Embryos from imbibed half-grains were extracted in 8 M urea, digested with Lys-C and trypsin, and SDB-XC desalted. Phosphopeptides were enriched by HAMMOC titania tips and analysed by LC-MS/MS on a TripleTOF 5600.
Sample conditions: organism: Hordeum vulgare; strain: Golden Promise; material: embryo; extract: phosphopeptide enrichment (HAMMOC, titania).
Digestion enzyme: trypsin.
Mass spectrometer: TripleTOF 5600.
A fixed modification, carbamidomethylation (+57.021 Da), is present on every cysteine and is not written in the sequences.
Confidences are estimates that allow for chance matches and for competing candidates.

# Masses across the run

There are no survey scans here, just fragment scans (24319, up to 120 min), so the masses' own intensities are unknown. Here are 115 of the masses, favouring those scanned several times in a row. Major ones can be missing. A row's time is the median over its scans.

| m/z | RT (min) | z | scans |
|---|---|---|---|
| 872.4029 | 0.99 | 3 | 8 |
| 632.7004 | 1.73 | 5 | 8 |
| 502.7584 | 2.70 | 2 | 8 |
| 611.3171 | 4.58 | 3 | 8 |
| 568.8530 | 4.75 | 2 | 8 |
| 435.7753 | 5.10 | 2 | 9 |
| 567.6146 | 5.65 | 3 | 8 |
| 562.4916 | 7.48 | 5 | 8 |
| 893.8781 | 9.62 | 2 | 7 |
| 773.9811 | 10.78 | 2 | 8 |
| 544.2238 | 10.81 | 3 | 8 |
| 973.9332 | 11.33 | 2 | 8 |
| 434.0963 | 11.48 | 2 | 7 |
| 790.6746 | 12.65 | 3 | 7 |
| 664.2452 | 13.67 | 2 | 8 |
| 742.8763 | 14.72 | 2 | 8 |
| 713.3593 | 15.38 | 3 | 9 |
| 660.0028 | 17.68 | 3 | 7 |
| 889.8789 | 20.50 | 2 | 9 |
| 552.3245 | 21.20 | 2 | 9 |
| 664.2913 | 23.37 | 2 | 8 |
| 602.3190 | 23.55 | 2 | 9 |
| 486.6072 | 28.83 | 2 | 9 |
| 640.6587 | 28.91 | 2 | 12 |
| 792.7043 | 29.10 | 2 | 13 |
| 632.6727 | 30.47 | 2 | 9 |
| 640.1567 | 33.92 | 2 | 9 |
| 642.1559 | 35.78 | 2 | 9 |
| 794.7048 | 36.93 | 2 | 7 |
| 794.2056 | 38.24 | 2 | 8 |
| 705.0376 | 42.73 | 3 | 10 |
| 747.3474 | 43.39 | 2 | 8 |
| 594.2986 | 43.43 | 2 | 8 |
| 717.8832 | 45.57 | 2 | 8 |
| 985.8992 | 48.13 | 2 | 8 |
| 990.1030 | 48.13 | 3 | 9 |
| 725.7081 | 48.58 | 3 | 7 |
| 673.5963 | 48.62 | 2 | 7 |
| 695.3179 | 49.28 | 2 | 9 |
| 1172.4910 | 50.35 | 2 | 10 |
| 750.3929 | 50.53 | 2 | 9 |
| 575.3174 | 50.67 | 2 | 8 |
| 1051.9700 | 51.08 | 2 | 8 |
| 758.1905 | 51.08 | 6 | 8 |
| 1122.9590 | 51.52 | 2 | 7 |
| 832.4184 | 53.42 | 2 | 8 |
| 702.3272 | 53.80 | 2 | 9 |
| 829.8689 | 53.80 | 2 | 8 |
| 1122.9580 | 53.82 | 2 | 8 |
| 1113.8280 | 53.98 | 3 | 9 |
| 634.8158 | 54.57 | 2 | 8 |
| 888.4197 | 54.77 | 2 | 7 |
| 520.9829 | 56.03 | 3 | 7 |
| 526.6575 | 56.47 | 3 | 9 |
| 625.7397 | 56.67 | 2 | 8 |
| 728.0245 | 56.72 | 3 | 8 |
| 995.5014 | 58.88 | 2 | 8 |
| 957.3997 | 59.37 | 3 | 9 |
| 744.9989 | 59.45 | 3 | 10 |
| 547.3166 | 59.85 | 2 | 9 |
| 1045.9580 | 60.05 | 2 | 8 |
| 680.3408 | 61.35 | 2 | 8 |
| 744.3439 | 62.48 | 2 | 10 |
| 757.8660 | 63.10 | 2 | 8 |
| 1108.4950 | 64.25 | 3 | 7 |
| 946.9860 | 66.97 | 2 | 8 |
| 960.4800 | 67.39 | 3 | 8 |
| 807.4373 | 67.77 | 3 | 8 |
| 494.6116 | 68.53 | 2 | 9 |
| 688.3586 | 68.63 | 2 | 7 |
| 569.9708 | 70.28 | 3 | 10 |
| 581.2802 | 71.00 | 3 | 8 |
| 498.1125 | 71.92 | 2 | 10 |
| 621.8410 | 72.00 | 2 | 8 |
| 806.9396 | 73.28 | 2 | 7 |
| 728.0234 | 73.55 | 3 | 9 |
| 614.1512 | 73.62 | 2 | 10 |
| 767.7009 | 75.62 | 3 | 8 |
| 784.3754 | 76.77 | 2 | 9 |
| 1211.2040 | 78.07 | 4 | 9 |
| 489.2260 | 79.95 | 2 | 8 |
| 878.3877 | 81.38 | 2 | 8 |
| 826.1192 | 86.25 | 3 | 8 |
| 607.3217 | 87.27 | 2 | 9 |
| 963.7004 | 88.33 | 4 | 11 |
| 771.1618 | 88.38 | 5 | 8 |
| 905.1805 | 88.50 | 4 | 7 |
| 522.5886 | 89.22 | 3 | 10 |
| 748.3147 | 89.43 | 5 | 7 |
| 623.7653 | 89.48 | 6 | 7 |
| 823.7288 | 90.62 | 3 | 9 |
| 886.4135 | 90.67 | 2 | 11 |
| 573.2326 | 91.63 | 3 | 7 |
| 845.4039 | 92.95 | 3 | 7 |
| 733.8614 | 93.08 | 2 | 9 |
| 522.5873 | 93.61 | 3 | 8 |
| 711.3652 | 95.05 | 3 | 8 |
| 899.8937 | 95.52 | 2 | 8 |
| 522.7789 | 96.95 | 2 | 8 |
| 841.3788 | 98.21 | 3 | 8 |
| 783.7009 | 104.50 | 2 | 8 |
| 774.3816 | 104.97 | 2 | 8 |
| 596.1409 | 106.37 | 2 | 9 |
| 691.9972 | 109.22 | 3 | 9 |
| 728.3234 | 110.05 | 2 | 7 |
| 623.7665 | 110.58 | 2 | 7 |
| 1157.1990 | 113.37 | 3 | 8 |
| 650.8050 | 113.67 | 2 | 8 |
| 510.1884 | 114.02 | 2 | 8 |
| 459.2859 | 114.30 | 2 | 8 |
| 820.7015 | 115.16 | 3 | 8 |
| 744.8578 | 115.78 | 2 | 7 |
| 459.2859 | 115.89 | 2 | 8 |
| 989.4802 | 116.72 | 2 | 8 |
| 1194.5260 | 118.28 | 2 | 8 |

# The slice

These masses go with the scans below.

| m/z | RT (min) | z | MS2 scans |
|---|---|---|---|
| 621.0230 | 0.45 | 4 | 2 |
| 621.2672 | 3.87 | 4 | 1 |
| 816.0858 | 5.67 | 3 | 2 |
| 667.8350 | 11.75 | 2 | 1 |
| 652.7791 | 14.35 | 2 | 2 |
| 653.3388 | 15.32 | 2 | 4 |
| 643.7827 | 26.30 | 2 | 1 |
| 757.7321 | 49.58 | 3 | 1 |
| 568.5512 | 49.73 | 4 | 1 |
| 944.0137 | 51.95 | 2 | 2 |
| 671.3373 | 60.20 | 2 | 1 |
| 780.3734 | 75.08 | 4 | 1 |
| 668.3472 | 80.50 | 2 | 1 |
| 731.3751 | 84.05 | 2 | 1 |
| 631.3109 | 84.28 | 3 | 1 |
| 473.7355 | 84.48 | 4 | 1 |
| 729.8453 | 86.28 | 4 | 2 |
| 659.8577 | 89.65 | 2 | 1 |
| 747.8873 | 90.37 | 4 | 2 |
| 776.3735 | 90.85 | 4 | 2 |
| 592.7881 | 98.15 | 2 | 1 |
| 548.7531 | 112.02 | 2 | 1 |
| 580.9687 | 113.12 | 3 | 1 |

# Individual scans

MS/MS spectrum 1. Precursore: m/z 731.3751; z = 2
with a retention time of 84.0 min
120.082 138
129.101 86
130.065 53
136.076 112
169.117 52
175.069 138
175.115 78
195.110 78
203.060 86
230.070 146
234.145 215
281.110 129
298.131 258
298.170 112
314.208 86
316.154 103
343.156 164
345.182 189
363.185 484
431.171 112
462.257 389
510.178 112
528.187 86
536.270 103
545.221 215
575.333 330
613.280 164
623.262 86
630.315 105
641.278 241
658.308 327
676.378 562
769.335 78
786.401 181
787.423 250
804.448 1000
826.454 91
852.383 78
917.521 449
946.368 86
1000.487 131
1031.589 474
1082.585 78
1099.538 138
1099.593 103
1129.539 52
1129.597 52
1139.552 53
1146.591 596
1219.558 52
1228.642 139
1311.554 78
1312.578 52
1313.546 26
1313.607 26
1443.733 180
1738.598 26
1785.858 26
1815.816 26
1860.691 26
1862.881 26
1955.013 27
Ions assigned:
| m/z | ion |
|---|---|
| 234.15 | y(2)+ +SK |
| 363.19 | y(3)+ +E |
| 462.26 | y(4)+ +V |
| 575.33 | y(5)+ +L |
| 676.38 | y(6)+ +T |
| 804.45 | y(7)+ +Q |
| 917.52 | y(8)+ +I |
| 1031.59 | y(9)+ +N |
| 1146.59 | y(10)+ +D |
| 316.15 | b(3)+ +DSL |
| 431.17 | b(4)+ +D |
| 545.22 | b(5)+ +N |
| 658.31 | b(6)+ +I |
| 1000.49 | b(9)+ +QTL |
| 129.10 | y(1)-H2O+ |
| 345.18 | y(3)-H2O+ |
| 787.42 | y(7)-NH3+ |
| 528.19 | b(5)-NH3+ |
| 641.28 | b(6)-NH3+ |
| 769.34 | b(7)-NH3+ |
| 175.07 | a(2)+ |
| 314.21 | int(TLV) |
Suggested sequence: DSLDNIQTLVESK
Reliability: 0.99

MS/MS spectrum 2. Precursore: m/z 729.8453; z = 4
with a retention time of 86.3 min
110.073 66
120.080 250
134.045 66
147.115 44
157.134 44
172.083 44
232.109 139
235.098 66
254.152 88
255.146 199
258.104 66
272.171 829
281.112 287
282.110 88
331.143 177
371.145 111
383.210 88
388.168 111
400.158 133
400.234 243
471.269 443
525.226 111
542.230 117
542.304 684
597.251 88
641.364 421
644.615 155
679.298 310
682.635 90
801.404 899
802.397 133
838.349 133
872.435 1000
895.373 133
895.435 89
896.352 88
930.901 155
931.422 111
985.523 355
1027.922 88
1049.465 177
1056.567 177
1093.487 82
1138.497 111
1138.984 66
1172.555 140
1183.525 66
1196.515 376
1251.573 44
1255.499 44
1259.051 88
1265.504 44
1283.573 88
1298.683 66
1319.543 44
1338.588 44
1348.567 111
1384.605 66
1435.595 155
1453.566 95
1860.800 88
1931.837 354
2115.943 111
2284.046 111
Ions assigned:
| m/z | ion |
|---|---|
| 272.17 | y(2)+ +PR |
| 400.23 | y(3)+ +Q |
| 471.27 | y(4)+ +A |
| 542.30 | y(5)+ +A |
| 641.36 | y(6)+ +V |
| 801.40 | y(7)+ +C |
| 872.44 | y(8)+ +A |
| 985.52 | y(9)+ +L |
| 1056.57 | y(10)+ +A |
| 1298.68 | y(14)+ |
| 400.16 | b(3)+ +DFH |
| 542.23 | b(5)+ +AA |
| 679.30 | b(6)+ +H |
| 525.23 | b(10)++ |
| 1196.52 | b(11)+ +F |
| 1384.61 | b(13)+ +ST |
| 838.35 | b(16)++ +SFG |
| 895.37 | b(18)++ +GG |
| 597.25 | b(18)+++ |
| 1860.80 | b(19)+ +A |
| 930.90 | b(19)++ |
| 1931.84 | b(20)+ +A |
| 644.62 | b(20)+++ |
| 2115.94 | b(22)+ +LA |
| 1138.50 | b(23)++ +C |
| 1259.05 | b(26)++ +VAA |
| 255.15 | y(2)-NH3+ |
| 383.21 | y(3)-NH3+ |
| 331.14 | b(6)-H2O++ |
| 1049.47 | b(22)-H2O++ |
| 110.07 | imm H |
| 120.08 | imm F |
Suggested sequence: DFHAAHPSDAFSTSFGGGAALACVAAQPR
Reliability: 0.99

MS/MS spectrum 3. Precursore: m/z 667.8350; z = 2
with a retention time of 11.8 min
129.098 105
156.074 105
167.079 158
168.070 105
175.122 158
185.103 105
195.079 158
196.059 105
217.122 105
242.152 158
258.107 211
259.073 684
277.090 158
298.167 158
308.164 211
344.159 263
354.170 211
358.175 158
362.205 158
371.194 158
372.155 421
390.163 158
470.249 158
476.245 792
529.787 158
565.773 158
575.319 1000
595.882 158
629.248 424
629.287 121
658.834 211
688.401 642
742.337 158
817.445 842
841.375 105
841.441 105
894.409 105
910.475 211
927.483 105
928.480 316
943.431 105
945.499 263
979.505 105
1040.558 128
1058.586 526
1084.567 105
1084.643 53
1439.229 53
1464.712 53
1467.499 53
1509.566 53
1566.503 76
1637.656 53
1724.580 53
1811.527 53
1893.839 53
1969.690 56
Ions assigned:
| m/z | ion |
|---|---|
| 362.21 | y(3)+ +NTK |
| 476.25 | y(4)+ +N |
| 575.32 | y(5)+ +V |
| 688.40 | y(6)+ +I |
| 817.45 | y(7)+ +E |
| 945.50 | y(8)+ +Q |
| 1058.59 | y(9)+ +L |
| 529.79 | y(9)++ |
| 277.09 | b(2)+ +EM(ox) |
| 390.16 | b(3)+ +L |
| 927.48 | y(8)-H2O+ |
| 928.48 | y(8)-NH3+ |
| 1040.56 | y(9)-H2O+ |
| 259.07 | b(2)-H2O+ |
| 372.16 | b(3)-H2O+ |
| 629.25 | b(5)-H2O+ |
| 742.34 | b(6)-H2O+ |
| 658.83 | precursor-H2O++ |
| 242.15 | int(LQ) |
| 258.11 | int(QE) |
| 371.19 | int(LQE) |
Suggested sequence: EM(ox)LQEIVNNTK
Reliability: 0.99

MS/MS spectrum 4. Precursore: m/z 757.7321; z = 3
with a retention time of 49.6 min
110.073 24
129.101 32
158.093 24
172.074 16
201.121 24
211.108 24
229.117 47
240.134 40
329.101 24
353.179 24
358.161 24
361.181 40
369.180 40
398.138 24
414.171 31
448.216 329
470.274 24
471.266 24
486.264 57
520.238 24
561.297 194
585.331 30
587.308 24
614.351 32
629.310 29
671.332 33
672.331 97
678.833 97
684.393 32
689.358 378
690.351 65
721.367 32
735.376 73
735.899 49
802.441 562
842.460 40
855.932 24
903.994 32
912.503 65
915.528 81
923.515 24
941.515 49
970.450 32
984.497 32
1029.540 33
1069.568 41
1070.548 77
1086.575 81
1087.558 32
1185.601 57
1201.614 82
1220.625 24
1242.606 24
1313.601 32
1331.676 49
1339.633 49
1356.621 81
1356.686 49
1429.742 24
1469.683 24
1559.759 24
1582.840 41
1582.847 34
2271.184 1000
Ions assigned:
| m/z | ion |
|---|---|
| 361.18 | y(3)+ +GER |
| 448.22 | y(4)+ +S |
| 561.30 | y(5)+ +I |
| 689.36 | y(6)+ +Q |
| 802.44 | y(7)+ +L |
| 915.53 | y(8)+ +I |
| 1086.58 | y(10)+ +GN |
| 1201.61 | y(11)+ +D |
| 1429.74 | y(13)+ +VE |
| 486.26 | b(4)+ |
| 614.35 | b(5)+ +K |
| 842.46 | b(7)+ +VE |
| 941.52 | b(8)+ +V |
| 471.27 | b(8)++ |
| 1185.60 | b(10)+ +ED |
| 1242.61 | b(11)+ +G |
| 1356.69 | b(12)+ +N |
| 678.83 | b(12)++ |
| 735.38 | b(13)++ +I |
| 1582.84 | b(14)+ +L |
| 912.50 | b(16)++ +QI |
| 158.09 | y(1)-NH3+ |
| 672.33 | y(6)-NH3+ |
| 1069.57 | y(10)-NH3+ |
| 240.13 | b(2)-H2O+ |
| 369.18 | b(3)-H2O+ |
| 923.52 | b(8)-H2O+ |
| 1339.63 | b(12)-NH3+ |
| 903.99 | b(16)-NH3++ |
| 2271.18 | precursor+ |
| 201.12 | int(IS) |
| 211.11 | int(EV-H2O) |
| 229.12 | int(EV) |
| 358.16 | int(EEV) |
Suggested sequence: KEEVKVEVEDGNILQISGER
Reliability: 0.99

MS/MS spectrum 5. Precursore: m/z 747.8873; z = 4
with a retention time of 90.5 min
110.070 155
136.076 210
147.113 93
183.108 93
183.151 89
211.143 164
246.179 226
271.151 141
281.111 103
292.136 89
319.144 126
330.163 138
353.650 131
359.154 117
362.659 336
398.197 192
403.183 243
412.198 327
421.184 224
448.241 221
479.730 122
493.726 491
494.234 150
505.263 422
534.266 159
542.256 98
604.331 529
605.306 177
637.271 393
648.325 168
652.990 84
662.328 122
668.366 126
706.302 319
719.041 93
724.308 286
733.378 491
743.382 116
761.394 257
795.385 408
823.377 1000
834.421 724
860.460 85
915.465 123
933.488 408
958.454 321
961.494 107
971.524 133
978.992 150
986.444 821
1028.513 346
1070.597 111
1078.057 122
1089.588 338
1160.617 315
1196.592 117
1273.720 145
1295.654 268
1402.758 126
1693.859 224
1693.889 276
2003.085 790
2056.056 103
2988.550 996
Ions assigned:
| m/z | ion |
|---|---|
| 147.11 | y(1)+ +K |
| 246.18 | y(2)+ +V |
| 448.24 | y(4)+ +SD |
| 505.26 | y(5)+ +G |
| 604.33 | y(6)+ +V |
| 733.38 | y(7)+ +E |
| 834.42 | y(8)+ +T |
| 933.49 | y(9)+ +V |
| 1089.59 | y(11)+ +GV |
| 1160.62 | y(12)+ +A |
| 1273.72 | y(13)+ +I |
| 1402.76 | y(14)+ +E |
| 1693.89 | y(17)+ +PGH |
| 2003.09 | y(20)+ +PLV |
| 668.37 | y(20)+++ |
| 271.15 | b(2)+ +NR |
| 637.27 | b(5)+ +HND |
| 319.14 | b(5)++ |
| 724.31 | b(6)+ +S |
| 362.66 | b(6)++ |
| 823.38 | b(7)+ +V |
| 412.20 | b(7)++ |
| 986.44 | b(8)+ +Y |
| 493.73 | b(8)++ |
| 542.26 | b(9)++ +P |
| 1196.59 | b(10)+ +L |
| 1295.65 | b(11)+ +V |
| 648.33 | b(11)++ |
| 978.99 | b(18)++ |
| 652.99 | b(18)+++ |
| 2056.06 | b(19)+ +V |
| 1028.51 | b(19)++ |
| 1078.06 | b(20)++ +V |
| 719.04 | b(20)+++ |
| 915.47 | y(9)-H2O+ |
| 761.39 | y(15)-H2O++ |
| 706.30 | b(6)-H2O+ |
| 353.65 | b(6)-H2O++ |
| 403.18 | b(7)-H2O++ |
| 795.39 | a(7)+ |
| 958.45 | a(8)+ |
| 743.38 | precursor-H2O++++ |
| 183.15 | int(PL-CO) |
| 211.14 | int(PL) |
| 359.15 | int(VGSD) |
| 421.18 | int(PGHE) |
| 534.27 | int(PGHEI) |
| 605.31 | int(PGHEIA) |
| 110.07 | imm H |
| 136.08 | imm Y |
Suggested sequence: NRHNDSVYPLVPGHEIAGVVTEVGSDVK
Reliability: 0.99

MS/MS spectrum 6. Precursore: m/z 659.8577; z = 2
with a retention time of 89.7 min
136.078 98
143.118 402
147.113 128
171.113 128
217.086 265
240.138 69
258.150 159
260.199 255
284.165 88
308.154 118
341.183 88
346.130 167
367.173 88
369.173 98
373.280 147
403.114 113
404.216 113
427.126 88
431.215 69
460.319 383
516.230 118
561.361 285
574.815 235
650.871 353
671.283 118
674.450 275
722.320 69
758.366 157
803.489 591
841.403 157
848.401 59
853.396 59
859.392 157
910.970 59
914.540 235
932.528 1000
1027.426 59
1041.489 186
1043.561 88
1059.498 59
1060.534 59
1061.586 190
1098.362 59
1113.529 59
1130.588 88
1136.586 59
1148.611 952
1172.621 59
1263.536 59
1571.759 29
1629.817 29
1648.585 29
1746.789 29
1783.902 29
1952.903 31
Ions assigned:
| m/z | ion |
|---|---|
| 147.11 | y(1)+ +K |
| 260.20 | y(2)+ +I |
| 373.28 | y(3)+ +I |
| 460.32 | y(4)+ +S |
| 561.36 | y(5)+ +T |
| 674.45 | y(6)+ +L |
| 803.49 | y(7)+ +E |
| 932.53 | y(8)+ +E |
| 1061.59 | y(9)+ +E |
| 1148.61 | y(10)+ +S |
| 574.82 | y(10)++ |
| 171.11 | b(2)+ +GL |
| 516.23 | b(5)+ +SEE |
| 758.37 | b(7)+ +EL |
| 859.39 | b(8)+ +T |
| 1172.62 | b(11)+ +SII |
| 1043.56 | y(9)-H2O+ |
| 1130.59 | y(10)-H2O+ |
| 240.14 | b(3)-H2O+ |
| 369.17 | b(4)-H2O+ |
| 841.40 | b(8)-H2O+ |
| 1041.49 | b(10)-H2O+ |
| 143.12 | a(2)+ |
| 431.22 | int(ELTS) |
Suggested sequence: GLSEEELTSIIK
Reliability: 0.99

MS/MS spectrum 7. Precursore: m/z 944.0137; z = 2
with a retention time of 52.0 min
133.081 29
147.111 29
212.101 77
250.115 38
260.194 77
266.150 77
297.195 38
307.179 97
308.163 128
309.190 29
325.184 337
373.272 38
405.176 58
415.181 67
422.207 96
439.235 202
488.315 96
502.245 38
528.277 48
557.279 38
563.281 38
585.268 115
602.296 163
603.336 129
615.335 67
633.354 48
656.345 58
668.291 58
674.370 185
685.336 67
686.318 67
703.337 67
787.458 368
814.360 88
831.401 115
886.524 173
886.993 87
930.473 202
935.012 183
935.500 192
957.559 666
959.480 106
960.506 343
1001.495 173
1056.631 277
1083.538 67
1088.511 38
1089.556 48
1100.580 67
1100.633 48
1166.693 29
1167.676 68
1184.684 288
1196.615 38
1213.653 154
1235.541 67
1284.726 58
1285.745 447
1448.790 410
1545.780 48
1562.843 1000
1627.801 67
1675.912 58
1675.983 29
Ions assigned:
| m/z | ion |
|---|---|
| 147.11 | y(1)+ +K |
| 260.19 | y(2)+ +L |
| 488.32 | y(4)+ +DI |
| 603.34 | y(5)+ +D |
| 674.37 | y(6)+ +A |
| 787.46 | y(7)+ +L |
| 886.52 | y(8)+ +V |
| 957.56 | y(9)+ +A |
| 1056.63 | y(10)+ +V |
| 1184.68 | y(11)+ +Q |
| 1285.75 | y(12)+ +T |
| 1448.79 | y(13)+ +Y |
| 1562.84 | y(14)+ +N |
| 1675.91 | y(15)+ +I |
| 886.99 | y(16)++ +P |
| 212.10 | b(2)+ +NP |
| 325.18 | b(3)+ +I |
| 439.24 | b(4)+ +N |
| 602.30 | b(5)+ +Y |
| 703.34 | b(6)+ +T |
| 831.40 | b(7)+ +Q |
| 930.47 | b(8)+ +V |
| 1001.50 | b(9)+ +A |
| 1100.58 | b(10)+ +V |
| 1213.65 | b(11)+ +L |
| 1627.80 | b(15)+ |
| 1166.69 | y(11)-H2O+ |
| 1167.68 | y(11)-NH3+ |
| 307.18 | b(3)-H2O+ |
| 308.16 | b(3)-NH3+ |
| 422.21 | b(4)-NH3+ |
| 585.27 | b(5)-NH3+ |
| 685.34 | b(6)-H2O+ |
| 686.32 | b(6)-NH3+ |
| 814.36 | b(7)-NH3+ |
| 1083.54 | b(10)-NH3+ |
| 1196.62 | b(11)-NH3+ |
| 297.20 | a(3)+ |
| 935.01 | precursor-H2O++ |
| 935.50 | precursor-NH3++ |
| 415.18 | int(LADD) |
Suggested sequence: NPINYTQVAVLADDILK
Reliability: 0.99

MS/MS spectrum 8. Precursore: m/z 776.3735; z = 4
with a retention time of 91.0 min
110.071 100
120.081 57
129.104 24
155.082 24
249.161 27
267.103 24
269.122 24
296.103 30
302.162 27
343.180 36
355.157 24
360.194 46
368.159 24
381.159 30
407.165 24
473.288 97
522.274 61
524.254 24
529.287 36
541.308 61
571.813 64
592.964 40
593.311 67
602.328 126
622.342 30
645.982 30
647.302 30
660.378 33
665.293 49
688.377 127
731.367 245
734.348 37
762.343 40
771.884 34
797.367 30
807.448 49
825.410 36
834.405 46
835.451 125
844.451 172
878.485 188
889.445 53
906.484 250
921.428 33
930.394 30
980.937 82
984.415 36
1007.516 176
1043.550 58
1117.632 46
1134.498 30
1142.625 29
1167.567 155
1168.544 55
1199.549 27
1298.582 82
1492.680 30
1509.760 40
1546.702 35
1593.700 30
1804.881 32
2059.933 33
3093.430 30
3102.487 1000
Ions assigned:
| m/z | ion |
|---|---|
| 360.19 | y(4)+ |
| 473.29 | y(5)+ +I |
| 602.33 | y(6)+ +E |
| 731.37 | y(7)+ +E |
| 844.45 | y(8)+ +I |
| 1007.52 | y(9)+ +Y |
| 1167.57 | y(10)+ +C |
| 1298.58 | y(11)+ +M |
| 1492.68 | y(13)+ +GH |
| 1593.70 | y(14)+ +T |
| 797.37 | y(14)++ |
| 930.39 | y(16)++ +HE |
| 980.94 | y(17)++ +T |
| 2059.93 | y(18)+ +V |
| 1134.50 | y(20)++ +AH |
| 541.31 | b(5)+ |
| 688.38 | b(6)+ +F |
| 835.45 | b(7)+ +F |
| 906.48 | b(8)+ +A |
| 1043.55 | b(9)+ +H |
| 522.27 | b(9)++ |
| 1142.63 | b(10)+ +V |
| 571.81 | b(10)++ |
| 622.34 | b(11)++ +T |
| 1509.76 | b(13)+ +HE |
| 834.41 | b(15)++ +TG |
| 1804.88 | b(16)+ +H |
| 645.98 | b(17)+++ +M |
| 1199.55 | y(21)-NH3++ |
| 269.12 | b(2)-NH3+ |
| 889.45 | b(8)-NH3+ |
| 825.41 | b(15)-H2O++ |
| 807.45 | a(7)+ |
| 878.49 | a(8)+ |
| 771.88 | precursor-H2O++++ |
| 3102.49 | precursor+ |
| 368.16 | int(THE) |
| 110.07 | imm H |
| 120.08 | imm F |
Suggested sequence: REIAAFFAHVTHETGHMCYIEEIGGAR
Reliability: 0.99

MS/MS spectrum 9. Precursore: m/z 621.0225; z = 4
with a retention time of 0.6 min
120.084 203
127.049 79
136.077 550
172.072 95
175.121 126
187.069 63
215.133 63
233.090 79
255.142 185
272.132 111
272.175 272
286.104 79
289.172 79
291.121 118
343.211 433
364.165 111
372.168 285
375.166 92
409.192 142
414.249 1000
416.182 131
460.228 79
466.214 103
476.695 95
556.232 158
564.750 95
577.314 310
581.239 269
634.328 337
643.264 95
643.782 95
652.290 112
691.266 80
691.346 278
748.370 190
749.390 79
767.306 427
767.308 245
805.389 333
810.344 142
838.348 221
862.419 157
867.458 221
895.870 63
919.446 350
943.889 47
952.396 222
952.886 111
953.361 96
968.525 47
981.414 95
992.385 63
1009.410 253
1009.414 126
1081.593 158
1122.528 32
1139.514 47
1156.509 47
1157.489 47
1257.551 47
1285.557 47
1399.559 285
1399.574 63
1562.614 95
Ions assigned:
| m/z | ion |
|---|---|
| 175.12 | y(1)+ +R |
| 272.18 | y(2)+ +P |
| 343.21 | y(3)+ +A |
| 414.25 | y(4)+ +A |
| 577.31 | y(5)+ +Y |
| 634.33 | y(6)+ +G |
| 691.35 | y(7)+ +G |
| 748.37 | y(8)+ +G |
| 805.39 | y(9)+ +G |
| 862.42 | y(10)+ +G |
| 919.45 | y(11)+ +G |
| 460.23 | y(11)++ |
| 1139.51 | y(13)+ +GY |
| 272.13 | b(2)+ +RD |
| 409.19 | b(3)+ +H |
| 466.21 | b(4)+ +G |
| 581.24 | b(5)+ +D |
| 291.12 | b(5)++ |
| 652.29 | b(6)+ +A |
| 767.31 | b(7)+ +D |
| 838.35 | b(8)+ +A |
| 952.40 | b(9)+ +N |
| 476.70 | b(9)++ |
| 1009.41 | b(10)+ +G |
| 643.26 | b(12)++ +FE |
| 1399.56 | b(14)+ +GG |
| 1562.61 | b(15)+ +Y |
| 895.87 | b(19)++ |
| 952.89 | b(21)++ +GG |
| 255.14 | y(2)-NH3+ |
| 992.39 | b(10)-NH3+ |
| 691.27 | b(14)-H2O++ |
| 943.89 | b(21)-H2O++ |
| 981.41 | a(10)+ |
| 172.07 | int(NG) |
| 136.08 | imm Y |
Suggested sequence: RDHGDADANGFEGGYGGGGGGYAAPR
Reliability: 0.99

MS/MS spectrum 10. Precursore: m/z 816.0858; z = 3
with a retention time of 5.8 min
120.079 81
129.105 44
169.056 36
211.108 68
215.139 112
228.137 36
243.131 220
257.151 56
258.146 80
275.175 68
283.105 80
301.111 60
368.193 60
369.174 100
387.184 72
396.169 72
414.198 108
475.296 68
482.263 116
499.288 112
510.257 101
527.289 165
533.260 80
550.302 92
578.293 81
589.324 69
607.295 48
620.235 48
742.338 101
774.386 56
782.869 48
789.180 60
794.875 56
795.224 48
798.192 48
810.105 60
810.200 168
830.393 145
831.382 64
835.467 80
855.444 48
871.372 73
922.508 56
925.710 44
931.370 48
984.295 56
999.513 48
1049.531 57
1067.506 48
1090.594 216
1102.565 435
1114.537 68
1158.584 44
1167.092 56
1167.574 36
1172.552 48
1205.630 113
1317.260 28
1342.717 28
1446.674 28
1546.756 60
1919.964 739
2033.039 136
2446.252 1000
Ions assigned:
| m/z | ion |
|---|---|
| 275.18 | y(2)+ +QK |
| 475.30 | y(4)+ +SI |
| 589.32 | y(5)+ +N |
| 835.47 | y(7)+ +FV |
| 922.51 | y(8)+ +S |
| 1090.59 | y(10)+ +PA |
| 1205.63 | y(11)+ +D |
| 1546.76 | y(14)+ +GFH |
| 1919.96 | y(17)+ +PLY |
| 2033.04 | y(18)+ +L |
| 1102.57 | y(20)++ +GN |
| 1167.09 | y(21)++ +E |
| 243.13 | b(2)+ +LE |
| 414.20 | b(4)+ +GN |
| 527.29 | b(5)+ +L |
| 258.15 | y(2)-NH3+ |
| 1158.58 | y(21)-NH3++ |
| 510.26 | b(5)-NH3+ |
| 215.14 | a(2)+ |
| 499.29 | a(5)+ |
| 2446.25 | precursor+ |
| 228.14 | int(NL) |
| 120.08 | imm F |
Suggested sequence: LEGNLPLYGFHDPASFVNSIQK
Reliability: 0.99

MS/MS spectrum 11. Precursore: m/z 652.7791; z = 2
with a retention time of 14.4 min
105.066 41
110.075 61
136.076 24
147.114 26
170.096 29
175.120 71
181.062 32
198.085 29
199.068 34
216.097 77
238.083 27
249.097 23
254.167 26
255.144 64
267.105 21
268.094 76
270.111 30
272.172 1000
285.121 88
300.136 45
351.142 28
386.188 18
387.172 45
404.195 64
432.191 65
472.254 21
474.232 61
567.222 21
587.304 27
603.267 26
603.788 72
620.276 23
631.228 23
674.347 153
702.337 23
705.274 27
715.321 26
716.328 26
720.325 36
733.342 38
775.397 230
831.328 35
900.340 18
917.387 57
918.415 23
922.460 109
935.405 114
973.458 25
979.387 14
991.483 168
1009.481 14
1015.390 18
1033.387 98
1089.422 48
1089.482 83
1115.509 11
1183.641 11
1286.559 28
Ions assigned: no ion series assigned
Suggested sequence: unassigned

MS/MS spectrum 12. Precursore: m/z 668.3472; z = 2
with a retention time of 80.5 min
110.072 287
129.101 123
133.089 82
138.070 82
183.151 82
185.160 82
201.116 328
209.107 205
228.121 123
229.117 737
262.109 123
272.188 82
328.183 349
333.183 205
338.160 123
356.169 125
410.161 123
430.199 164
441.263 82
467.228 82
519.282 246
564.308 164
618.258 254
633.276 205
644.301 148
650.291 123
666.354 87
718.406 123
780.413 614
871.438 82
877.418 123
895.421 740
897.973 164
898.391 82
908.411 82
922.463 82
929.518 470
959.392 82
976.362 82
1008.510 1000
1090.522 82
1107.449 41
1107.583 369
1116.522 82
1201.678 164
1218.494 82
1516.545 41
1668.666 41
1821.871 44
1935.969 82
Ions assigned:
| m/z | ion |
|---|---|
| 333.18 | y(3)+ +SAR |
| 519.28 | y(5)+ +SV |
| 666.35 | y(6)+ +F |
| 780.41 | y(7)+ +N |
| 895.42 | y(8)+ +D |
| 1008.51 | y(9)+ +L |
| 1107.58 | y(10)+ +V |
| 229.12 | b(2)+ +DI |
| 328.18 | b(3)+ +V |
| 441.26 | b(4)+ +L |
| 1090.52 | b(10)+ |
| 877.42 | y(8)-H2O+ |
Suggested sequence: DIVLDNFSVSAR
Reliability: 0.99

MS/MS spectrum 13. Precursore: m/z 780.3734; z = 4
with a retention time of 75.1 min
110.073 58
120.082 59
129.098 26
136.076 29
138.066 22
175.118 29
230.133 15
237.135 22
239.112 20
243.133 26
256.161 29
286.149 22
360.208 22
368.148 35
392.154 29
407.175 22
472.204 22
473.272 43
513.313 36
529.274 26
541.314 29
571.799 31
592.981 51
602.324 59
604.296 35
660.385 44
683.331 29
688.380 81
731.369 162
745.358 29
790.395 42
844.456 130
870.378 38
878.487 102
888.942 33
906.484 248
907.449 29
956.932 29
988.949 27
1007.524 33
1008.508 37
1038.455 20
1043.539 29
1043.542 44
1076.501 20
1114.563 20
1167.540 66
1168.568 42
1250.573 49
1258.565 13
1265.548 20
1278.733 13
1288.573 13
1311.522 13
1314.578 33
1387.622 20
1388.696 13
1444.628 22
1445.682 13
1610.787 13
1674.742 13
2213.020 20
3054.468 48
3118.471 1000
Against scan 8, the neutral mass is about 16.00 Da heavier. Recurring here: that scan's b(6)+, b(8)+, b(9)+, b(10)++, y(6)+, y(7)+, y(8)+ and y(9)+. Shifted by that mass, divided by the ion's charge: scan 8's y(11)+ to 1314.58, y(17)++ to 988.95.
Ions assigned:
| m/z | ion |
|---|---|
| 175.12 | y(1)+ +R |
| 602.32 | y(6)+ |
| 731.37 | y(7)+ +E |
| 844.46 | y(8)+ +I |
| 1007.52 | y(9)+ +Y |
| 1167.54 | y(10)+ +C |
| 1314.58 | y(11)+ +M(ox) |
| 988.95 | y(17)++ |
| 1038.46 | y(18)++ +V |
| 2213.02 | y(19)+ +H |
| 286.15 | b(2)+ +RE |
| 541.31 | b(5)+ +IAA |
| 688.38 | b(6)+ +F |
| 906.48 | b(8)+ +FA |
| 1043.54 | b(9)+ +H |
| 571.80 | b(10)++ +V |
| 1610.79 | b(14)+ |
| 956.93 | y(17)-CH4SO++ |
| 1250.57 | b(21)-NH3++ |
| 513.31 | a(5)+ |
| 660.39 | a(6)+ |
| 878.49 | a(8)+ |
| 3118.47 | precursor+ |
| 110.07 | imm H |
| 120.08 | imm F |
| 136.08 | imm Y |
Suggested sequence: REIAAFFAHVTHETGHM(ox)CYIEEIGGAR
Reliability: 0.99

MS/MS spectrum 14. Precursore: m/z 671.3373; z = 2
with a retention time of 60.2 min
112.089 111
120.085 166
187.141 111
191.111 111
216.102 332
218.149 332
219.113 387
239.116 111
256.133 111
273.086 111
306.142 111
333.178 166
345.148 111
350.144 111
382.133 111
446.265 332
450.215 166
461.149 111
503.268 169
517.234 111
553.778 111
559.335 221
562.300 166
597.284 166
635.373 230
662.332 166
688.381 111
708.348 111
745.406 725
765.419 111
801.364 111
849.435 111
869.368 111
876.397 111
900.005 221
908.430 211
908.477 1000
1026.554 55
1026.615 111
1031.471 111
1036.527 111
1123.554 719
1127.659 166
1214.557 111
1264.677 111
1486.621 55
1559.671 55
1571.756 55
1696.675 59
Ions assigned:
| m/z | ion |
|---|---|
| 218.15 | y(2)+ +AK |
| 333.18 | y(3)+ +D |
| 446.27 | y(4)+ +L |
| 559.34 | y(5)+ +I |
| 688.38 | y(6)+ +E |
| 745.41 | y(7)+ +G |
| 908.48 | y(8)+ +Y |
| 1036.53 | y(9)+ +Q |
| 1123.55 | y(10)+ +S |
| 219.11 | b(2)+ +AF |
| 306.14 | b(3)+ +S |
| 553.78 | y(10)-NH3++ |
| 662.33 | precursor-H2O++ |
Suggested sequence: AFSQYGEILDAK
Reliability: 0.99

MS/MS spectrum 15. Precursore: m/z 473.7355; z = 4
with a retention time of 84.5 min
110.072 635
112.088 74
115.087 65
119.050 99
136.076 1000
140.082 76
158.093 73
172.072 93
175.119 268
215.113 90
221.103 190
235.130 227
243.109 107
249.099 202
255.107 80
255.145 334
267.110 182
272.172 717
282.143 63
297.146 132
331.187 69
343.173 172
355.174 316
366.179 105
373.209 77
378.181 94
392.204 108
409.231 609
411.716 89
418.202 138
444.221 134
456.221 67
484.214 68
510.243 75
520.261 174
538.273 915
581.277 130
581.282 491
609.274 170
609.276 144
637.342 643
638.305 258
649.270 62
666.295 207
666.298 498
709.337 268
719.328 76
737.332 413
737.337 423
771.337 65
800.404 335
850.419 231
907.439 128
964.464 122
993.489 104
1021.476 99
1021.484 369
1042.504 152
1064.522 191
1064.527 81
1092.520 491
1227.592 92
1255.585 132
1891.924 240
Ions assigned:
| m/z | ion |
|---|---|
| 175.12 | y(1)+ +R |
| 272.17 | y(2)+ +P |
| 409.23 | y(3)+ +H |
| 538.27 | y(4)+ +E |
| 637.34 | y(5)+ +V |
| 800.40 | y(6)+ +Y |
| 1042.50 | y(10)+ |
| 343.17 | b(3)+ +ADR |
| 609.27 | b(5)+ +EH |
| 666.30 | b(6)+ +G |
| 737.33 | b(7)+ +A |
| 850.42 | b(8)+ +L |
| 907.44 | b(9)+ +G |
| 964.46 | b(10)+ +G |
| 1021.48 | b(11)+ +G |
| 1092.52 | b(12)+ +A |
| 1255.59 | b(13)+ +Y |
| 158.09 | y(1)-NH3+ |
| 255.15 | y(2)-NH3+ |
| 392.20 | y(3)-NH3+ |
| 520.26 | y(4)-H2O+ |
| 456.22 | y(8)-NH3++ |
| 649.27 | b(6)-NH3+ |
| 719.33 | b(7)-H2O+ |
| 581.28 | a(5)+ |
| 638.31 | a(6)+ |
| 709.34 | a(7)+ |
| 993.49 | a(11)+ |
| 1064.52 | a(12)+ |
| 1227.59 | a(13)+ |
| 1891.92 | precursor+ |
| 172.07 | int(GGG) |
| 243.11 | int(GGGA) |
| 249.10 | int(EH-H2O) |
| 267.11 | int(EH) |
| 366.18 | int(VEH) |
| 110.07 | imm H |
| 112.09 | imm R-NH3 |
| 136.08 | imm Y |
Suggested sequence: ADREHGALGGGAYVEHPR
Reliability: 0.99

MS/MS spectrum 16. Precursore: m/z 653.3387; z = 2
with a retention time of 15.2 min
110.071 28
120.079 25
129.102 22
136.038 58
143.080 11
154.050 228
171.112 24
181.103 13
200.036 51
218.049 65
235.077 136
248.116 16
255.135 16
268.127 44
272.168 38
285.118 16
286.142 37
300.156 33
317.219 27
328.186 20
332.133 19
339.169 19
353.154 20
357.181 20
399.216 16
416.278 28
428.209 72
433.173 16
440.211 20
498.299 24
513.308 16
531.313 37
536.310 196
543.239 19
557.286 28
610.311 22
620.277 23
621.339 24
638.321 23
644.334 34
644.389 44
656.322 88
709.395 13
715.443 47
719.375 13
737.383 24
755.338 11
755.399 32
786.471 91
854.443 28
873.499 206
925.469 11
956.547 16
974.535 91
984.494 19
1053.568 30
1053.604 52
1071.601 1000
Ions assigned:
| m/z | ion |
|---|---|
| 317.22 | y(3)+ +VAK |
| 531.31 | y(5)+ +DV |
| 644.39 | y(6)+ +L |
| 715.44 | y(7)+ +A |
| 786.47 | y(8)+ +A |
| 873.50 | y(9)+ +S |
| 974.54 | y(10)+ +T |
| 1071.60 | y(11)+ +P |
| 536.31 | y(11)++ |
| 235.08 | b(2)+ +SM(ox) |
| 332.13 | b(3)+ +P |
| 433.17 | b(4)+ +T |
| 129.10 | y(1)-H2O+ |
| 513.31 | y(5)-H2O+ |
| 956.55 | y(10)-H2O+ |
| 1053.60 | y(11)-H2O+ |
| 268.13 | b(3)-CH4SO+ |
| 621.34 | precursor-CH4SO++ |
| 644.33 | precursor-H2O++ |
| 143.08 | int(AA) |
| 171.11 | int(VA) |
| 286.14 | int(PTS) |
| 300.16 | int(ALD) |
| 328.19 | int(LDV) |
Suggested sequence: SM(ox)PTSAALDVVAK
Reliability: 0.99

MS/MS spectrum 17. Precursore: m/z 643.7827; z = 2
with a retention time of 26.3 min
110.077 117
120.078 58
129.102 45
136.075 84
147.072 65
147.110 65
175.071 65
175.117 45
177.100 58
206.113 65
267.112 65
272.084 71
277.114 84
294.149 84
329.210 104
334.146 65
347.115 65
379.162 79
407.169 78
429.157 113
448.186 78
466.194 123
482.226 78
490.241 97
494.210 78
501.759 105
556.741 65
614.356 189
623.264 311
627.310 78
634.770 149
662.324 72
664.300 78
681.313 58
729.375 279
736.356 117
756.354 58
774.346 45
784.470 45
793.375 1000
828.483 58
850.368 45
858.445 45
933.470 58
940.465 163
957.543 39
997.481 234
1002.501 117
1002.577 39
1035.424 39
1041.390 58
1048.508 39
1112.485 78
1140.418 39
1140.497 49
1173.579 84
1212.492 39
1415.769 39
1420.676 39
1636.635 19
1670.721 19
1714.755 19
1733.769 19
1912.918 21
Ions assigned:
| m/z | ion |
|---|---|
| 147.11 | y(1)+ +K |
| 294.15 | y(2)+ +M(ox) |
| 623.26 | y(5)+ +DDV |
| 736.36 | y(6)+ +L |
| 793.38 | y(7)+ +G |
| 997.48 | y(9)+ +GF |
| 1112.49 | y(10)+ +D |
| 556.74 | y(10)++ |
| 175.07 | b(2)+ +SS |
| 347.12 | b(4)+ +DG |
| 664.30 | b(7)+ +FGL |
| 129.10 | y(1)-H2O+ |
| 490.24 | y(4)-H2O+ |
| 729.38 | y(7)-CH4SO+ |
| 933.47 | y(9)-CH4SO+ |
| 272.08 | b(3)-H2O+ |
| 634.77 | precursor-H2O++ |
| 120.08 | imm F |
Suggested sequence: SSDGFGLDDVM(ox)K
Reliability: 0.99

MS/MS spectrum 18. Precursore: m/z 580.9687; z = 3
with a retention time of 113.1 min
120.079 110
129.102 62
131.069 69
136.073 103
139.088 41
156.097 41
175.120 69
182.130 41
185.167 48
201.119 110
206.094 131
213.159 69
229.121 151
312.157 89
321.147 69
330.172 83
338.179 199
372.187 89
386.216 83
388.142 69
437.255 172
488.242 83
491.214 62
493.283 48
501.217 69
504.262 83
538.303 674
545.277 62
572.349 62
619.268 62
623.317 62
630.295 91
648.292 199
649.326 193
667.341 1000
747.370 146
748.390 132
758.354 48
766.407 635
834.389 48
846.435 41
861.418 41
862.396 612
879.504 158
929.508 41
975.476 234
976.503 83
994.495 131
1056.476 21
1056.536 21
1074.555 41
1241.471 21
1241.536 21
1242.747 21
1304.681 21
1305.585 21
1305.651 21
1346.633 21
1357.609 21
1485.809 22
Ions assigned:
| m/z | ion |
|---|---|
| 175.12 | y(1)+ +R |
| 338.18 | y(2)+ +Y |
| 437.26 | y(3)+ +V |
| 538.30 | y(4)+ +T |
| 667.34 | y(5)+ +E |
| 766.41 | y(6)+ +V |
| 879.50 | y(7)+ +I |
| 372.19 | b(3)+ +DKQ |
| 648.29 | b(5)+ +EF |
| 747.37 | b(6)+ +V |
| 862.40 | b(7)+ +D |
| 975.48 | b(8)+ +I |
| 488.24 | b(8)++ |
| 1074.56 | b(9)+ +V |
| 649.33 | y(5)-H2O+ |
| 748.39 | y(6)-H2O+ |
| 976.50 | y(8)-H2O+ |
| 630.30 | b(5)-H2O+ |
| 1056.54 | b(9)-H2O+ |
| 213.16 | int(IV) |
| 491.21 | int(EFVD) |
| 120.08 | imm F |
| 136.07 | imm Y |
Suggested sequence: DKQEFVDIVETVYR
Reliability: 0.90

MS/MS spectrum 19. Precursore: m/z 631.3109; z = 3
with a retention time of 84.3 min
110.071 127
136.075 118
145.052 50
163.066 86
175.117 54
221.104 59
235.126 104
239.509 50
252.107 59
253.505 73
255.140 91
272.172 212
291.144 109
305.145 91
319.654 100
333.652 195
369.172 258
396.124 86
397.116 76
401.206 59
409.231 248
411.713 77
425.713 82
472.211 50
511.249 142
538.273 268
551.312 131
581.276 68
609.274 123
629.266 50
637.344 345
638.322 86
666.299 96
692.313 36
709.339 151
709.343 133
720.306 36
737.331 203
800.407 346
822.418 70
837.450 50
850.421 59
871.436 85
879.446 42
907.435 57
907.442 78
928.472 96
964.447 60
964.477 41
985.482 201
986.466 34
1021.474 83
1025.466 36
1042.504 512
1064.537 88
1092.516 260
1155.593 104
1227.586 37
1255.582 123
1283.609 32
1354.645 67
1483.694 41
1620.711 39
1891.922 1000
Same neutral mass as scan 15, at another charge and at about the same time. Recurring here: that scan's b(13)+, y(1)+, y(2)+, y(3)+, y(4)+, y(5)+, y(6)+ and y(10)+.
Ions assigned:
| m/z | ion |
|---|---|
| 175.12 | y(1)+ +R |
| 272.17 | y(2)+ +P |
| 409.23 | y(3)+ +H |
| 538.27 | y(4)+ +E |
| 637.34 | y(5)+ +V |
| 800.41 | y(6)+ +Y |
| 871.44 | y(7)+ +A |
| 928.47 | y(8)+ +G |
| 985.48 | y(9)+ +G |
| 1042.50 | y(10)+ +G |
| 1155.59 | y(11)+ +L |
| 472.21 | b(4)+ |
| 609.27 | b(5)+ +H |
| 305.15 | b(5)++ |
| 666.30 | b(6)+ +G |
| 333.65 | b(6)++ |
| 737.33 | b(7)+ +A |
| 369.17 | b(7)++ |
| 850.42 | b(8)+ +L |
| 425.71 | b(8)++ |
| 907.44 | b(9)+ +G |
| 964.45 | b(10)+ +G |
| 1021.47 | b(11)+ +G |
| 511.25 | b(11)++ |
| 1092.52 | b(12)+ +A |
| 1255.58 | b(13)+ +Y |
| 1354.65 | b(14)+ +V |
| 1483.69 | b(15)+ +E |
| 1025.47 | y(10)-NH3+ |
| 720.31 | b(7)-NH3+ |
| 581.28 | a(5)+ |
| 709.34 | a(7)+ |
| 822.42 | a(8)+ |
| 879.45 | a(9)+ |
| 1227.59 | a(13)+ |
| 1891.92 | precursor+ |
| 110.07 | imm H |
| 136.08 | imm Y |
Suggested sequence: ADREHGALGGGAYVEHPR
Reliability: 0.99

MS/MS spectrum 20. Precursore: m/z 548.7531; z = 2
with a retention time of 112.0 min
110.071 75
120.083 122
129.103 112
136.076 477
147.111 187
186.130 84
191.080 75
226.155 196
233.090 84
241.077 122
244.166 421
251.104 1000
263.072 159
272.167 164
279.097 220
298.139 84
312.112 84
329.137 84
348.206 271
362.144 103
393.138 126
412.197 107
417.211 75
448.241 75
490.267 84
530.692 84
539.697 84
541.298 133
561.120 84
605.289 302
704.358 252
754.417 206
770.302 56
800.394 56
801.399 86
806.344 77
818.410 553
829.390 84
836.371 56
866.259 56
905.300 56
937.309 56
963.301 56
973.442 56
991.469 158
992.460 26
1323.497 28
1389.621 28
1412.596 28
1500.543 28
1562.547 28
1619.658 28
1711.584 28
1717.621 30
Ions assigned:
| m/z | ion |
|---|---|
| 147.11 | y(1)+ +K |
| 244.17 | y(2)+ +P |
| 490.27 | y(4)+ +M(ox)V |
| 605.29 | y(5)+ +D |
| 704.36 | y(6)+ +V |
| 818.41 | y(7)+ +N |
| 279.10 | b(2)+ +DY |
| 393.14 | b(3)+ +N |
| 226.16 | y(2)-H2O+ |
| 541.30 | y(5)-CH4SO+ |
| 800.39 | y(7)-H2O+ |
| 251.10 | a(2)+ |
| 136.08 | imm Y |
Suggested sequence: DYNVDM(ox)VPK
Reliability: 0.99

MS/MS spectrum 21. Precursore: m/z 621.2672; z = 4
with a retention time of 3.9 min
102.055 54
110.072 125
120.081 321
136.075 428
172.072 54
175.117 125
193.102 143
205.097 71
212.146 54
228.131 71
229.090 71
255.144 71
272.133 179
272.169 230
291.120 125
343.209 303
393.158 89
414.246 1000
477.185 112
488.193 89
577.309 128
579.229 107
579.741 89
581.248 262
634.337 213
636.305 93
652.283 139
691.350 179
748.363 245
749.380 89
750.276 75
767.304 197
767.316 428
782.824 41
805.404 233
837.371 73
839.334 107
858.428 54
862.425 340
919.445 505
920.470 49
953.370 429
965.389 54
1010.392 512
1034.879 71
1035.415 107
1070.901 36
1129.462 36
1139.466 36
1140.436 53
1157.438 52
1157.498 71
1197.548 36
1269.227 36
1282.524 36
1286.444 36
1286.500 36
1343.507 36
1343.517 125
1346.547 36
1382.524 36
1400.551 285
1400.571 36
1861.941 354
Relative to scan 9, this peptide measures about 0.98 Da heavier. Shared peaks include scan 9's y(4)+, y(5)+, y(6)+, y(7)+, y(8)+, y(9)+, y(10)+ and y(11)+. Shifted by that mass, divided by the ion's charge: scan 9's b(9)+ to 953.37, b(9)++ to 477.19, b(10)+ to 1010.39, b(14)+ to 1400.55.
Ions assigned:
| m/z | ion |
|---|---|
| 175.12 | y(1)+ +R |
| 272.17 | y(2)+ +P |
| 343.21 | y(3)+ +A |
| 414.25 | y(4)+ +A |
| 577.31 | y(5)+ +Y |
| 634.34 | y(6)+ +G |
| 691.35 | y(7)+ +G |
| 748.36 | y(8)+ +G |
| 805.40 | y(9)+ +G |
| 862.43 | y(10)+ +G |
| 919.45 | y(11)+ +G |
| 272.13 | b(2)+ +RD |
| 205.10 | b(3)++ +H |
| 581.25 | b(5)+ +GD |
| 291.12 | b(5)++ |
| 652.28 | b(6)+ +A |
| 767.30 | b(7)+ +D |
| 953.37 | b(9)+ +AN(deam) |
| 477.19 | b(9)++ |
| 1010.39 | b(10)+ +G |
| 1157.44 | b(11)+ +F |
| 579.23 | b(11)++ |
| 1286.50 | b(12)+ +E |
| 1343.52 | b(13)+ +G |
| 1400.55 | b(14)+ +G |
| 839.33 | b(17)++ +YGG |
| 255.14 | y(2)-NH3+ |
| 750.28 | b(7)-NH3+ |
| 1139.47 | b(11)-H2O+ |
| 1140.44 | b(11)-NH3+ |
| 1382.52 | b(14)-H2O+ |
| 1129.46 | a(11)+ |
| 172.07 | int(GGG) |
| 102.06 | imm E |
| 110.07 | imm H |
| 120.08 | imm F |
| 136.08 | imm Y |
Suggested sequence: RDHGDADAN(deam)GFEGGYGGGGGGYAAPR
Reliability: 0.95

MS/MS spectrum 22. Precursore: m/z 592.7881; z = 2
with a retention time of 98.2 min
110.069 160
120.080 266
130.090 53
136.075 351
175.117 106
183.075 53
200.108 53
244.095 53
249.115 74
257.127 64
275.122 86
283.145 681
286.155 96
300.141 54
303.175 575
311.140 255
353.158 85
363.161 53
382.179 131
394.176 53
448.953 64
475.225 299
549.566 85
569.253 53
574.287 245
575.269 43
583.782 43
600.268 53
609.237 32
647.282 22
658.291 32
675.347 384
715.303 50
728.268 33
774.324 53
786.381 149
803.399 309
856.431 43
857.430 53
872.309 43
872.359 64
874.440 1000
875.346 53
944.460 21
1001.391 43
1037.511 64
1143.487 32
Ions assigned:
| m/z | ion |
|---|---|
| 175.12 | y(1)+ +R |
| 303.18 | y(2)+ +Q |
| 475.23 | y(4)+ +GD |
| 574.29 | y(5)+ +V |
| 675.35 | y(6)+ +T |
| 803.40 | y(7)+ +Q |
| 874.44 | y(8)+ +A |
| 1037.51 | y(9)+ +Y |
| 311.14 | b(2)+ +FY |
| 382.18 | b(3)+ +A |
| 286.16 | y(2)-NH3+ |
| 786.38 | y(7)-NH3+ |
| 856.43 | y(8)-H2O+ |
| 283.15 | a(2)+ |
| 583.78 | precursor-H2O++ |
| 244.10 | int(DQ) |
| 120.08 | imm F |
| 136.08 | imm Y |
Suggested sequence: FYAQTVGDQR
Reliability: 0.99

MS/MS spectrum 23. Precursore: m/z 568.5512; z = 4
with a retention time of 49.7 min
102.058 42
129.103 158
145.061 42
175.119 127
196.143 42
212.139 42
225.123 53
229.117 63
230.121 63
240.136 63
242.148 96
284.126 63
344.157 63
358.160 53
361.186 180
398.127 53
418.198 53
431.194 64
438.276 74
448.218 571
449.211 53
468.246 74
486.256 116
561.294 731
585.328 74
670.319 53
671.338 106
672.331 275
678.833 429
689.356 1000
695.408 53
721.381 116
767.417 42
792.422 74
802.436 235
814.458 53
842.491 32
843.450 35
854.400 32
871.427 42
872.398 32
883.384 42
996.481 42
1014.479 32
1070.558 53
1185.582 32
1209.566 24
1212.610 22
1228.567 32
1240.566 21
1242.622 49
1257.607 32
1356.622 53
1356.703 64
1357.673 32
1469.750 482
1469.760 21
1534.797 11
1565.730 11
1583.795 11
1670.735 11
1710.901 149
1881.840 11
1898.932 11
The same neutral mass as scan 4, at another charge and at about the same time. Shared peaks include scan 4's b(10)+, b(11)+, b(12)++, y(3)+, y(4)+, y(5)+, y(6)+ and y(7)+.
Ions assigned:
| m/z | ion |
|---|---|
| 175.12 | y(1)+ +R |
| 361.19 | y(3)+ +GE |
| 448.22 | y(4)+ +S |
| 561.29 | y(5)+ +I |
| 689.36 | y(6)+ +Q |
| 802.44 | y(7)+ +L |
| 486.26 | b(4)+ |
| 1070.56 | b(9)+ |
| 1185.58 | b(10)+ +D |
| 1242.62 | b(11)+ +G |
| 678.83 | b(12)++ +N |
| 1469.75 | b(13)+ +I |
| 1710.90 | b(15)+ +LQ |
| 344.16 | y(3)-NH3+ |
| 431.19 | y(4)-NH3+ |
| 671.34 | y(6)-H2O+ |
| 672.33 | y(6)-NH3+ |
| 240.14 | b(2)-H2O+ |
| 468.25 | b(4)-H2O+ |
| 695.41 | b(6)-H2O+ |
| 670.32 | b(12)-NH3++ |
| 145.06 | int(SG) |
| 229.12 | int(EV) |
| 358.16 | int(EEV) |
Suggested sequence: KEEVKVEVEDGNILQISGER
Reliability: 0.99

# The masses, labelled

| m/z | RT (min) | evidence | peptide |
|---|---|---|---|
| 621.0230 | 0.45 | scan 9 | RDHGDADANGFEGGYGGGGGGYAAPR |
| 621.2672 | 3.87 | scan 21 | RDHGDADAN(deam)GFEGGYGGGGGGYAAPR |
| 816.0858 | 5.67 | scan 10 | LEGNLPLYGFHDPASFVNSIQK |
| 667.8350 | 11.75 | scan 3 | EM(ox)LQEIVNNTK |
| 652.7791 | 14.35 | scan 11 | unassigned |
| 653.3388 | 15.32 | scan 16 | SM(ox)PTSAALDVVAK |
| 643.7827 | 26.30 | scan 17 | SSDGFGLDDVM(ox)K |
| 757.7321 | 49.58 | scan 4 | KEEVKVEVEDGNILQISGER |
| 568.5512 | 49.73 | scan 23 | KEEVKVEVEDGNILQISGER |
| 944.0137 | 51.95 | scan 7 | NPINYTQVAVLADDILK |
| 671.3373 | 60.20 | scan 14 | AFSQYGEILDAK |
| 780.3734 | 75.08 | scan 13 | REIAAFFAHVTHETGHM(ox)CYIEEIGGAR |
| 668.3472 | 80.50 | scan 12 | DIVLDNFSVSAR |
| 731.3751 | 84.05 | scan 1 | DSLDNIQTLVESK |
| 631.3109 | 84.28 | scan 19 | ADREHGALGGGAYVEHPR |
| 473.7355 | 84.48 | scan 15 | ADREHGALGGGAYVEHPR |
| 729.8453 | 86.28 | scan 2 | DFHAAHPSDAFSTSFGGGAALACVAAQPR |
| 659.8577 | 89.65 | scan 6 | GLSEEELTSIIK |
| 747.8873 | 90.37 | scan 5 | NRHNDSVYPLVPGHEIAGVVTEVGSDVK |
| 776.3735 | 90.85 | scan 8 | REIAAFFAHVTHETGHMCYIEEIGGAR |
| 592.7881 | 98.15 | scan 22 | FYAQTVGDQR |
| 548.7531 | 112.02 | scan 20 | DYNVDM(ox)VPK |
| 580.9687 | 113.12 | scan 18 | DKQEFVDIVETVYR |